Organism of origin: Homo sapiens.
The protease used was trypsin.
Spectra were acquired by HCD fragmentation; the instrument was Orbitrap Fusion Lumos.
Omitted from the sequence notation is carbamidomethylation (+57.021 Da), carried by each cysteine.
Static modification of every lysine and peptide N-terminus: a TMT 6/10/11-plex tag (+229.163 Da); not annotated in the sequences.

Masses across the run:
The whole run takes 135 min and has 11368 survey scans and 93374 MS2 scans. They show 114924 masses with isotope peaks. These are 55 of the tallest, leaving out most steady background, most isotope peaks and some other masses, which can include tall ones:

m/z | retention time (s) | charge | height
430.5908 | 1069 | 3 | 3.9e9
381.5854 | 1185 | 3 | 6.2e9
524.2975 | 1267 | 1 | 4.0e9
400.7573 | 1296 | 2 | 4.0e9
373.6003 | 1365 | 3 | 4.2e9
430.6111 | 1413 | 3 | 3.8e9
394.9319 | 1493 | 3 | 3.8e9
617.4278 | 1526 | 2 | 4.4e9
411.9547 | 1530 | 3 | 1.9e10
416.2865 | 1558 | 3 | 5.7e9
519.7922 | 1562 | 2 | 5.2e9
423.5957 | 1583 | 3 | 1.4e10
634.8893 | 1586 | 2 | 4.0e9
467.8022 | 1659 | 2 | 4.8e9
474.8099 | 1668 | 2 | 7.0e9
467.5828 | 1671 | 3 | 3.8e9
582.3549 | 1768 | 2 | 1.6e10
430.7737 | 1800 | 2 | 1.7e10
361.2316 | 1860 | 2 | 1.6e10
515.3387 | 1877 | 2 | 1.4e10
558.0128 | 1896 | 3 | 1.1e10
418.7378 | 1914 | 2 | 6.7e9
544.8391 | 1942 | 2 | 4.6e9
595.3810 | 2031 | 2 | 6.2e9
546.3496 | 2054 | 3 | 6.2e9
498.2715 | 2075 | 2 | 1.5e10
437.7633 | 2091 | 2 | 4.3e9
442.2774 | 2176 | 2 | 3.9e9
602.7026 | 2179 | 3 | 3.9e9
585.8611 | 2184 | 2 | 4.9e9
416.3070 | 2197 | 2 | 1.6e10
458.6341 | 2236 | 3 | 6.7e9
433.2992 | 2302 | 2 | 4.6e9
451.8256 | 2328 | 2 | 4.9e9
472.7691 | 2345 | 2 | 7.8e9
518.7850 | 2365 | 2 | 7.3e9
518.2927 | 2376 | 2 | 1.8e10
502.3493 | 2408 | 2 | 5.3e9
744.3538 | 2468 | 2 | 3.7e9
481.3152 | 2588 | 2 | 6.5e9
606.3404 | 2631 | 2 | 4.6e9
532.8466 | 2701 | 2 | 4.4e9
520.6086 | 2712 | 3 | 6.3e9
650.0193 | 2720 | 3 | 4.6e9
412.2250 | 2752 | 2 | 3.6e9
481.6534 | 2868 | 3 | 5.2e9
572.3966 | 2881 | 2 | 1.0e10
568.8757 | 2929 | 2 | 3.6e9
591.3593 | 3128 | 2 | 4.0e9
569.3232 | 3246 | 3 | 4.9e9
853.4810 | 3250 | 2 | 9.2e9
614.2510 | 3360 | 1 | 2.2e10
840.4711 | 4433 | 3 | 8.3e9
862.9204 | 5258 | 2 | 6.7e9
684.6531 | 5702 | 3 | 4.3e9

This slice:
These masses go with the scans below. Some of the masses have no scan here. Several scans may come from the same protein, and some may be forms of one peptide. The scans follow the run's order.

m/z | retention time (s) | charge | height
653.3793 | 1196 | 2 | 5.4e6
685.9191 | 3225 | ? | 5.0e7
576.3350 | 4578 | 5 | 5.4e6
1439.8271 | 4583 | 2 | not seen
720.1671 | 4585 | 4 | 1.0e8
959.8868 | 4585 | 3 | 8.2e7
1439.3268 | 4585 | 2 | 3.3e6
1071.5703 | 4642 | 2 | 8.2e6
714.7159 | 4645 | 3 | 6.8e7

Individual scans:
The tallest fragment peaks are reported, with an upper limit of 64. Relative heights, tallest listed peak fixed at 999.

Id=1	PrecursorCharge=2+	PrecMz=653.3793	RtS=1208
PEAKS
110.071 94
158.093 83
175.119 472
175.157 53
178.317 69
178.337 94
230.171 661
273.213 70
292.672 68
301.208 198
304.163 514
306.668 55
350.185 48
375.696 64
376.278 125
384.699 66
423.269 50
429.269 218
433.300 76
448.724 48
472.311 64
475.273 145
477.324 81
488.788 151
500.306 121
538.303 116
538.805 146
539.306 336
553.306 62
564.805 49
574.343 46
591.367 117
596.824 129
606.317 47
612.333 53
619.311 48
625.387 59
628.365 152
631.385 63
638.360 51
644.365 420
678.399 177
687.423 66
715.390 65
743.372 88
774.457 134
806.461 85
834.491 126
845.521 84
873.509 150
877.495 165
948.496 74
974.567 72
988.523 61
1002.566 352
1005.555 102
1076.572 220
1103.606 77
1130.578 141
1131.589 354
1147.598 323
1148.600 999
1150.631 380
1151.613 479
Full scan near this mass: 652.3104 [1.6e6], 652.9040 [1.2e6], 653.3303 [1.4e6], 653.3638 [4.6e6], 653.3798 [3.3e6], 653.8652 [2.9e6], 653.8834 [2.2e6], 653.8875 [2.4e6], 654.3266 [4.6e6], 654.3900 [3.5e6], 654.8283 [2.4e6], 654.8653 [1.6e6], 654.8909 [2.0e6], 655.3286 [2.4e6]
Interpreted peaks: 376.278 = y1, 433.300 = y2, 591.367 = y4, 678.399 = y5, 806.461 = y6, 877.495 = y7, 1005.555 = y8, 301.208 = b1, 429.269 = b2, 500.306 = b3, 628.365 = b4, 715.390 = b5, 574.343 = y4-NH3, 988.523 = y8-NH3, 273.213 = a1, 472.311 = a3, 230.171 = intact tag
ID: AQAQSGTGK
Confidence: high, 99%
Next best: -

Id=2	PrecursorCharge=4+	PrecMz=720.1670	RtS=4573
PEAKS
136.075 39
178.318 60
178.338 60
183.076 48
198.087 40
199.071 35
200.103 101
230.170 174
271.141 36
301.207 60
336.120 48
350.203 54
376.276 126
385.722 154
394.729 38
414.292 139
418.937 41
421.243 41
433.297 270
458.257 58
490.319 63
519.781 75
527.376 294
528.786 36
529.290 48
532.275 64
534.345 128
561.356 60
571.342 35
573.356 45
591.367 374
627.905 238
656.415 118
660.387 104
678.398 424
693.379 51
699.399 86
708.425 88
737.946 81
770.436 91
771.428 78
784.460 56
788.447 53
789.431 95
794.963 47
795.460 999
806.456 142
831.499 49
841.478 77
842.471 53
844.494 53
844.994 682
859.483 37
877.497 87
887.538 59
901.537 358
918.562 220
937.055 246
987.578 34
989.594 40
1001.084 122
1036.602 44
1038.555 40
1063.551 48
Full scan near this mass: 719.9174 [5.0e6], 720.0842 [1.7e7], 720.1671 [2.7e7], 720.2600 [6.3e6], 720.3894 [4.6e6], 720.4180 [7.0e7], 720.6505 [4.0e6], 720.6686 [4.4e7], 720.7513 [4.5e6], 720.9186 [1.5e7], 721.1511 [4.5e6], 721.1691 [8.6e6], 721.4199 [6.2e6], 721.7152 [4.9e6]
Against scan 1, this peptide measures about 1571.89 Da heavier. Shared peaks include that scan's b1, y1, y2, y4, y5, y6 and y7.
Interpreted peaks: 376.276 = y1, 433.297 = y2, 534.345 = y3, 591.367 = y4, 678.398 = y5, 806.456 = y6, 877.497 = y7, 301.207 = b1, 414.292 = b2, 527.376 = b3, 784.460 = b5, 627.905 = b7^2, 656.415 = b8^2, 737.946 = b9^2, 795.460 = b10^2, 844.994 = b11^2, 901.537 = b12^2, 937.055 = b13^2, 1001.084 = b14^2, 1036.602 = b15^2, 573.356 = y4-H2O, 660.387 = y5-H2O, 788.447 = y6-H2O, 789.431 = y6-NH3, 394.729 = y6-H2O^2, 859.483 = y7-H2O, 693.379 = y12-H2O^2, 200.103 = AQ internal, 271.141 = AQA internal, 336.120 = GYD internal, 136.075 = immonium Y, 230.170 = intact tag
ID: AILPCIKGYDVIAQAQSGTGK
Confidence: medium, 80%
Next best: AIIPCIKGYDVIAQAQSGTGK (very low, 20%)

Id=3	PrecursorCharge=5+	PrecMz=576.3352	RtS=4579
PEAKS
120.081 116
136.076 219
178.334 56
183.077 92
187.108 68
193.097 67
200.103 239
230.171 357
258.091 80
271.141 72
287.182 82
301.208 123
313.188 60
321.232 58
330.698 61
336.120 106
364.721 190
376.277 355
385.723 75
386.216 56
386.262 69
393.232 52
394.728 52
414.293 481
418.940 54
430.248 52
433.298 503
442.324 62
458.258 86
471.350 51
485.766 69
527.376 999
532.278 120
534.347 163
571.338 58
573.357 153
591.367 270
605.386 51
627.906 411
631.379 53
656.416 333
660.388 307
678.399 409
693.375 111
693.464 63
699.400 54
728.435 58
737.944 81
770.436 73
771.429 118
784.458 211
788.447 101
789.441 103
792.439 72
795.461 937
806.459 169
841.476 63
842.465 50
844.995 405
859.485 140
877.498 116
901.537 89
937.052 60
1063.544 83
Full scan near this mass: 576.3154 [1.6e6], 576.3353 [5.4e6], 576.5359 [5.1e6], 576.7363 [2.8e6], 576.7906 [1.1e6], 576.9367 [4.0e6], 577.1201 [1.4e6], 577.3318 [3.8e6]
Relative to scan 1, this peptide measures about 1571.90 Da heavier. Recurring here: scan 1's b1, y1, y2, y4, y5, y6 and y7.
Interpreted peaks: 376.277 = y1, 433.298 = y2, 534.347 = y3, 591.367 = y4, 678.399 = y5, 806.459 = y6, 877.498 = y7, 301.208 = b1, 414.293 = b2, 527.376 = b3, 784.458 = b5, 627.906 = b7^2, 656.416 = b8^2, 737.944 = b9^2, 795.461 = b10^2, 844.995 = b11^2, 901.537 = b12^2, 937.052 = b13^2, 573.357 = y4-H2O, 287.182 = y4-H2O^2, 660.388 = y5-H2O, 330.698 = y5-H2O^2, 788.447 = y6-H2O, 394.728 = y6-H2O^2, 859.485 = y7-H2O, 430.248 = y7-H2O^2, 200.103 = AQ internal, 258.091 = PC internal, 271.141 = AQA internal, 313.188 = IAQ internal, 336.120 = GYD internal, 471.350 = IK internal, 631.379 = CIK internal, 693.375 = KGYD internal, 728.435 = PCIK internal, 136.076 = immonium Y, 230.171 = intact tag
ID: AILPCIKGYDVIAQAQSGTGK
Confidence: medium, 80%
Next best: AIIPCIKGYDVIAQAQSGTGK (very low, 20%)

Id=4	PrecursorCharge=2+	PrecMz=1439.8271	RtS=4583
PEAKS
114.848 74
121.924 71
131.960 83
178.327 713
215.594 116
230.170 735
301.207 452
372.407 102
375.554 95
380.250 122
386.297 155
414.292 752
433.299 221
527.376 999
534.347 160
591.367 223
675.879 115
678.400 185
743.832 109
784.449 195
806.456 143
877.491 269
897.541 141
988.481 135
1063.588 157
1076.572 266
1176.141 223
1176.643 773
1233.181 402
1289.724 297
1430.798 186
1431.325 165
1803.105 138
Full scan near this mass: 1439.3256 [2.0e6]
Interpreted peaks: 433.299 = y2, 534.347 = y3, 591.367 = y4, 678.400 = y5, 806.456 = y6, 877.491 = y7, 1176.141 = y18^2, 301.207 = b1, 414.292 = b2, 527.376 = b3, 784.449 = b5, 897.541 = b6, 386.297 = a2, 1430.798 = p-NH3^2, 230.170 = intact tag, 1176.643 = y18^2 13C
ID: AILPCIKGYDVIAQAQSGTGK at M+1
Confidence: medium, 65%
Next best: AIIPCIKGYDVIAQAQSGTGK at M+1 (very low, 30%)

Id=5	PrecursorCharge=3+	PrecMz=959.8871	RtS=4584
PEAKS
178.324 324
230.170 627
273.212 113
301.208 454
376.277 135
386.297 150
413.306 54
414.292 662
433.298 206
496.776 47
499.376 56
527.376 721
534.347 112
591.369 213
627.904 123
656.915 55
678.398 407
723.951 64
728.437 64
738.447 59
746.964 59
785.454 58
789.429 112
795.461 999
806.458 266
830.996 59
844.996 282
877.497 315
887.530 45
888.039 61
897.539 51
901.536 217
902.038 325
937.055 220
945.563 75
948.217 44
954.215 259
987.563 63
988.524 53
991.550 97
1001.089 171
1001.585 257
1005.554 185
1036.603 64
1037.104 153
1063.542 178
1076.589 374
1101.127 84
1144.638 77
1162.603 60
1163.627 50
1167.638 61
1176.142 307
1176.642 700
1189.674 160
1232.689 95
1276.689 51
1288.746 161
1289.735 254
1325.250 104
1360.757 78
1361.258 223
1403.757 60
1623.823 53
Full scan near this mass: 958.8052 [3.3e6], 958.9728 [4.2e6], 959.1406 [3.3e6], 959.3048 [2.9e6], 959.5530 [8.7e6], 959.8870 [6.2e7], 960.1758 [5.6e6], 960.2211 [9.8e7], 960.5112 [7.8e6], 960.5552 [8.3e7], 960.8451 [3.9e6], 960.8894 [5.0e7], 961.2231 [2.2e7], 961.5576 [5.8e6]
Compared with scan 1, the neutral mass is about 1571.90 Da heavier. The peaks in common include scan 1's b1, y1, y2, y4, y5, y6, y7 and y8.
Interpreted peaks: 376.277 = y1, 433.298 = y2, 534.347 = y3, 591.369 = y4, 678.398 = y5, 806.458 = y6, 877.497 = y7, 1005.554 = y8, 1076.589 = y9, 1189.674 = y10, 1288.746 = y11, 1176.142 = y18^2, 1232.689 = y19^2, 301.208 = b1, 414.292 = b2, 527.376 = b3, 897.539 = b6, 627.904 = b7^2, 795.461 = b10^2, 844.996 = b11^2, 901.536 = b12^2, 937.055 = b13^2, 1001.089 = b14^2, 1036.603 = b15^2, 789.429 = y6-NH3, 988.524 = y8-NH3, 1167.638 = y18-NH3^2, 273.212 = a1, 386.297 = a2, 499.376 = a3, 954.215 = p-NH3^3, 728.437 = PCIK internal, 785.454 = PCIKG internal, 230.170 = intact tag, 902.038 = b12^2 13C, 1001.585 = b14^2 13C, 1037.104 = b15^2 13C, 1176.642 = y18^2 13C
ID: AILPCIKGYDVIAQAQSGTGK
Confidence: medium, 80%
Next best: AIIPCIKGYDVIAQAQSGTGK (very low, 20%)

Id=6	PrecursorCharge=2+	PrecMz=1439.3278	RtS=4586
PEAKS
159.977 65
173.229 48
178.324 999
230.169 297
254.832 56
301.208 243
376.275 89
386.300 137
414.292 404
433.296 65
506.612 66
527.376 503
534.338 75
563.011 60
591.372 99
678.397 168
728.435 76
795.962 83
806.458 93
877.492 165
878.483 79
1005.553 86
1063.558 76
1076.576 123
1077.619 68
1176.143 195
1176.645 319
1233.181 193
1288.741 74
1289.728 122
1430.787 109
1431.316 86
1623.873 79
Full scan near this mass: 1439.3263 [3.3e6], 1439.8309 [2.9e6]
Compared with scan 1, this peptide measures about 1571.90 Da heavier. The peaks in common include that scan's b1, y1, y2, y4, y5, y6, y7 and y8.
Interpreted peaks: 376.275 = y1, 433.296 = y2, 534.338 = y3, 591.372 = y4, 678.397 = y5, 806.458 = y6, 877.492 = y7, 1005.553 = y8, 1076.576 = y9, 1288.741 = y11, 1176.143 = y18^2, 301.208 = b1, 414.292 = b2, 527.376 = b3, 386.300 = a2, 728.435 = PCIK internal, 230.169 = intact tag, 1176.645 = y18^2 13C
ID: AILPCIKGYDVIAQAQSGTGK
Confidence: medium, 80%
Next best: AIIPCIKGYDVIAQAQSGTGK (very low, 20%)

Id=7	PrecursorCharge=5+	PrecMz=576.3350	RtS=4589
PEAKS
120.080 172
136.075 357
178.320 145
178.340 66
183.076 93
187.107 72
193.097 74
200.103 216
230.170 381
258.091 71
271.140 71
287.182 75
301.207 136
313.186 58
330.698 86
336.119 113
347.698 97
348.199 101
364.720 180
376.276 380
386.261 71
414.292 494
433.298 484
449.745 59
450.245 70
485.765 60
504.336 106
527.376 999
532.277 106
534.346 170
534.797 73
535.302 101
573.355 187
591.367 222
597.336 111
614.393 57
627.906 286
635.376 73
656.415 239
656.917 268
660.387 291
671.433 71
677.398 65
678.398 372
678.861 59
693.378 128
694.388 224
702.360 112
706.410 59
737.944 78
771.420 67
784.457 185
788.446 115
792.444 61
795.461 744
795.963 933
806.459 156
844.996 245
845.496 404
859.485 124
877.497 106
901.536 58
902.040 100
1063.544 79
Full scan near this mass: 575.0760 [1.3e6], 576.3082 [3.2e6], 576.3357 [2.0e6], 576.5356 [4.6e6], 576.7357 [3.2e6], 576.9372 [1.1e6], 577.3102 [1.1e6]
Relative to scan 1, the neutral mass is about 1571.89 Da heavier. Recurring here: scan 1's b1, y1, y2, y4, y5, y6 and y7.
Interpreted peaks: 376.276 = y1, 433.298 = y2, 534.346 = y3, 591.367 = y4, 678.398 = y5, 806.459 = y6, 877.497 = y7, 301.207 = b1, 414.292 = b2, 527.376 = b3, 784.457 = b5, 627.906 = b7^2, 656.415 = b8^2, 737.944 = b9^2, 795.461 = b10^2, 844.996 = b11^2, 901.536 = b12^2, 573.355 = y4-H2O, 287.182 = y4-H2O^2, 660.387 = y5-H2O, 330.698 = y5-H2O^2, 788.446 = y6-H2O, 859.485 = y7-H2O, 693.378 = y12-H2O^2, 200.103 = AQ internal, 258.091 = PC internal, 271.140 = AQA internal, 313.186 = IAQ internal, 336.119 = GYD internal, 136.075 = immonium Y, 230.170 = intact tag, 656.917 = b8^2 13C, 795.963 = b10^2 13C, 845.496 = b11^2 13C, 902.040 = b12^2 13C
ID: AILPCIKGYDVIAQAQSGTGK
Confidence: medium, 80%
Next best: AIIPCIKGYDVIAQAQSGTGK (very low, 20%)

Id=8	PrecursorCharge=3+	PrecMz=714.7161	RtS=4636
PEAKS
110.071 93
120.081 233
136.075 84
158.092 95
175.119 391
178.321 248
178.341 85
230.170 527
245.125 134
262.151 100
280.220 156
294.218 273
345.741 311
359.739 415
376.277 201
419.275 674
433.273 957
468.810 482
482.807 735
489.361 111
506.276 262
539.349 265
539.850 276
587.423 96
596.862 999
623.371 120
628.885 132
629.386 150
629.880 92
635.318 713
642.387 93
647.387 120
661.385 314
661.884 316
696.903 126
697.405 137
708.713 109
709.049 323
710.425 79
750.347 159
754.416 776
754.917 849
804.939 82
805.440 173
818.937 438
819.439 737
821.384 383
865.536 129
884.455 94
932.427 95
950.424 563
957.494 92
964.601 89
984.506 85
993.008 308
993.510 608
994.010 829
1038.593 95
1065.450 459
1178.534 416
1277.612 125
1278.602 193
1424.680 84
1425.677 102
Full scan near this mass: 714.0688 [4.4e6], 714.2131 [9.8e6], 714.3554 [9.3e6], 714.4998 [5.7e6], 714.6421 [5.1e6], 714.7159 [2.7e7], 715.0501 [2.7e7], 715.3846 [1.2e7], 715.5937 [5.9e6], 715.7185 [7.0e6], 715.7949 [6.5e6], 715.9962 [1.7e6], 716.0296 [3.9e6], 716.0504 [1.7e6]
Interpreted peaks: 175.119 = y1, 262.151 = y2, 506.276 = y4, 635.318 = y5, 750.347 = y6, 821.384 = y7, 950.424 = y8, 1065.450 = y9, 1178.534 = y10, 1277.612 = y11, 1424.680 = y12, 587.423 = b1, 294.218 = b1^2, 359.739 = b2^2, 865.536 = b3, 433.273 = b3^2, 964.601 = b4, 482.807 = b4^2, 539.349 = b5^2, 596.862 = b6^2, 661.385 = b7^2, 696.903 = b8^2, 754.416 = b9^2, 818.937 = b10^2, 884.455 = b11^2, 984.506 = b13^2, 158.092 = y1-NH3, 245.125 = y2-NH3, 708.713 = p-H2O^3, 709.049 = p-NH3^3, 120.081 = immonium F, 230.170 = intact tag, 539.850 = b5^2 13C, 661.884 = b7^2 13C, 697.405 = b8^2 13C, 754.917 = b9^2 13C, 819.439 = b10^2 13C, 1425.677 = y12 13C
ID: KMFVLDEADEMLSR
Confidence: high, 99%
Next best: -

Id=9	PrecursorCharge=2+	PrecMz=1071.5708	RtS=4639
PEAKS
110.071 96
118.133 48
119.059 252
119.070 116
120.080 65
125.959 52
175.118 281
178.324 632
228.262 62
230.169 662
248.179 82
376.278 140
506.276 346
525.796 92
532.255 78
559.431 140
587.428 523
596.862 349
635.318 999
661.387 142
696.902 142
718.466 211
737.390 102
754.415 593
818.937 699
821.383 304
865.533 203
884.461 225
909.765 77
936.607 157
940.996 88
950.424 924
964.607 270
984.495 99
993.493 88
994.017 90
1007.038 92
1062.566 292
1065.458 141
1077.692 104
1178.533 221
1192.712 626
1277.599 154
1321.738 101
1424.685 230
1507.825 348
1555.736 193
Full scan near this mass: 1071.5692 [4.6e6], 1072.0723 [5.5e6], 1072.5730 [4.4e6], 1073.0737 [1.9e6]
Same neutral mass as scan 8, in a different charge state and at about the same time. Recurring here: scan 8's y4, y5, y7, y8, y9, y10, y11 and y12.
Interpreted peaks: 175.118 = y1, 506.276 = y4, 635.318 = y5, 821.383 = y7, 950.424 = y8, 1065.458 = y9, 1178.533 = y10, 1277.599 = y11, 1424.685 = y12, 1555.736 = y13, 587.428 = b1, 718.466 = b2, 865.533 = b3, 964.607 = b4, 1077.692 = b5, 1192.712 = b6, 1321.738 = b7, 661.387 = b7^2, 696.902 = b8^2, 1507.825 = b9, 754.415 = b9^2, 818.937 = b10^2, 884.461 = b11^2, 940.996 = b12^2, 984.495 = b13^2, 559.431 = a1, 936.607 = a4, 1062.566 = p-H2O^2, 120.080 = immonium F, 230.169 = intact tag
ID: KMFVLDEADEMLSR
Confidence: high, 99%
Next best: -

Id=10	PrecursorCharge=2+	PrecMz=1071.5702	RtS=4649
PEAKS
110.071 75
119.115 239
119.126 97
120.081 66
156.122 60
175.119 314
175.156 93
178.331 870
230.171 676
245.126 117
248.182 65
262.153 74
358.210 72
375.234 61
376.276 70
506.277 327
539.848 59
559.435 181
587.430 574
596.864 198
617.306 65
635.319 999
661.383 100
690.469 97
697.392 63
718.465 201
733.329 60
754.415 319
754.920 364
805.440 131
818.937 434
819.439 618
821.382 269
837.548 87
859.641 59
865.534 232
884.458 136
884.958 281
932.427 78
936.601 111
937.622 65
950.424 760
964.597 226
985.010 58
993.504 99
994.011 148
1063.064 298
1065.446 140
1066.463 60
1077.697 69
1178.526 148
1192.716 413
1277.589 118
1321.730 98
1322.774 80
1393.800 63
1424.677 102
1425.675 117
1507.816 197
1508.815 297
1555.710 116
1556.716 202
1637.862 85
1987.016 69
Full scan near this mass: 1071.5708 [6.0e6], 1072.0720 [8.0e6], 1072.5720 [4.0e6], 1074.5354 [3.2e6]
Same neutral mass as scan 8, in a different charge state and at about the same time. The peaks in common include scan 8's y4, y5, y7, y8, y9, y10, y11 and y12.
Interpreted peaks: 175.119 = y1, 262.153 = y2, 375.234 = y3, 506.277 = y4, 635.319 = y5, 821.382 = y7, 950.424 = y8, 1065.446 = y9, 1178.526 = y10, 1277.589 = y11, 1424.677 = y12, 1555.710 = y13, 587.430 = b1, 718.465 = b2, 865.534 = b3, 964.597 = b4, 1077.697 = b5, 1192.716 = b6, 661.383 = b7^2, 1507.816 = b9, 754.415 = b9^2, 818.937 = b10^2, 884.458 = b11^2, 245.126 = y2-NH3, 358.210 = y3-NH3, 617.306 = y5-H2O, 733.329 = y6-NH3, 932.427 = y8-H2O, 559.435 = a1, 690.469 = a2, 837.548 = a3, 1063.064 = p-NH3^2, 120.081 = immonium F, 230.171 = intact tag, 754.920 = b9^2 13C, 819.439 = b10^2 13C, 884.958 = b11^2 13C, 1425.675 = y12 13C, 1508.815 = b9 13C, 1556.716 = y13 13C
ID: KMFVLDEADEMLSR
Confidence: high, 99%
Next best: -

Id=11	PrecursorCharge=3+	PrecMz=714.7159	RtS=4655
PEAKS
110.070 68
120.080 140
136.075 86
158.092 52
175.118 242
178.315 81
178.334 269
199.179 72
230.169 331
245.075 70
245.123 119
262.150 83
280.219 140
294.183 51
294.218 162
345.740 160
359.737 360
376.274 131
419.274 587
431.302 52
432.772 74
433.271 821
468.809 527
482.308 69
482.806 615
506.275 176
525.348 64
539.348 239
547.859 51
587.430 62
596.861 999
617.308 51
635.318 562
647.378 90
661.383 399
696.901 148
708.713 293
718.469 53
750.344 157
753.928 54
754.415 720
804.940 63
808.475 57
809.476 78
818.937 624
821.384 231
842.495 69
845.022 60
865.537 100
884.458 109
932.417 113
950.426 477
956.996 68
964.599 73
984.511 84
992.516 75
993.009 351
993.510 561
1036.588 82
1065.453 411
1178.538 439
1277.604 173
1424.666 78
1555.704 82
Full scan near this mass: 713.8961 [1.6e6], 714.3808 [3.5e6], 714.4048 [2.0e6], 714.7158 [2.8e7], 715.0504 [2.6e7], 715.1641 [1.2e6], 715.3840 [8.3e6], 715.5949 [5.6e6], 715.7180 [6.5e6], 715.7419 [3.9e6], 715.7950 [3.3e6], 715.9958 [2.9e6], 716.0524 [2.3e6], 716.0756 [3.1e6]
Same neutral mass as scan 10, at another charge and at about the same time. The peaks in common include scan 10's y5, y7, y8, y9, y10, y11, y12 and y13.
Interpreted peaks: 175.118 = y1, 262.150 = y2, 506.275 = y4, 635.318 = y5, 750.344 = y6, 821.384 = y7, 950.426 = y8, 1065.453 = y9, 1178.538 = y10, 1277.604 = y11, 1424.666 = y12, 1555.704 = y13, 587.430 = b1, 294.218 = b1^2, 718.469 = b2, 359.737 = b2^2, 865.537 = b3, 433.271 = b3^2, 964.599 = b4, 482.806 = b4^2, 539.348 = b5^2, 596.861 = b6^2, 661.383 = b7^2, 696.901 = b8^2, 754.415 = b9^2, 818.937 = b10^2, 884.458 = b11^2, 984.511 = b13^2, 158.092 = y1-NH3, 245.123 = y2-NH3, 617.308 = y5-H2O, 932.417 = y8-H2O, 708.713 = p-H2O^3, 245.075 = DE internal, 120.080 = immonium F, 230.169 = intact tag
ID: KMFVLDEADEMLSR
Confidence: high, 99%
Next best: -

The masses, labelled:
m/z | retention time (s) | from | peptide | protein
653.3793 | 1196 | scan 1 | AQAQSGTGK | EIF4A1 (or a close relative)
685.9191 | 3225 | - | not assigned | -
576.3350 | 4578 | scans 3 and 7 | AILPCIKGYDVIAQAQSGTGK (I or L uncertain) | EIF4A1 (or a close relative)
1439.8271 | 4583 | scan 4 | AILPCIKGYDVIAQAQSGTGK at M+1 (I or L uncertain) | EIF4A1 (or a close relative)
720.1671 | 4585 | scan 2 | AILPCIKGYDVIAQAQSGTGK (I or L uncertain) | EIF4A1 (or a close relative)
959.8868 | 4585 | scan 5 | AILPCIKGYDVIAQAQSGTGK (I or L uncertain) | EIF4A1 (or a close relative)
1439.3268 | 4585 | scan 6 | AILPCIKGYDVIAQAQSGTGK (I or L uncertain) | EIF4A1 (or a close relative)
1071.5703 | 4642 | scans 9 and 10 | KMFVLDEADEMLSR | EIF4A1 (or a close relative)
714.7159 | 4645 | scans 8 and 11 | KMFVLDEADEMLSR | EIF4A1 (or a close relative)

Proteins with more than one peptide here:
- Scans 1, 2, 3, 4, 5, 6, 7, 8, 9, 10 and 11: 3 peptides of Eukaryotic initiation factor 4A-I (EIF4A1, P60842). These scans cover residues 62-82 and 177-190 of its 406 residues. Each could also come from a close relative.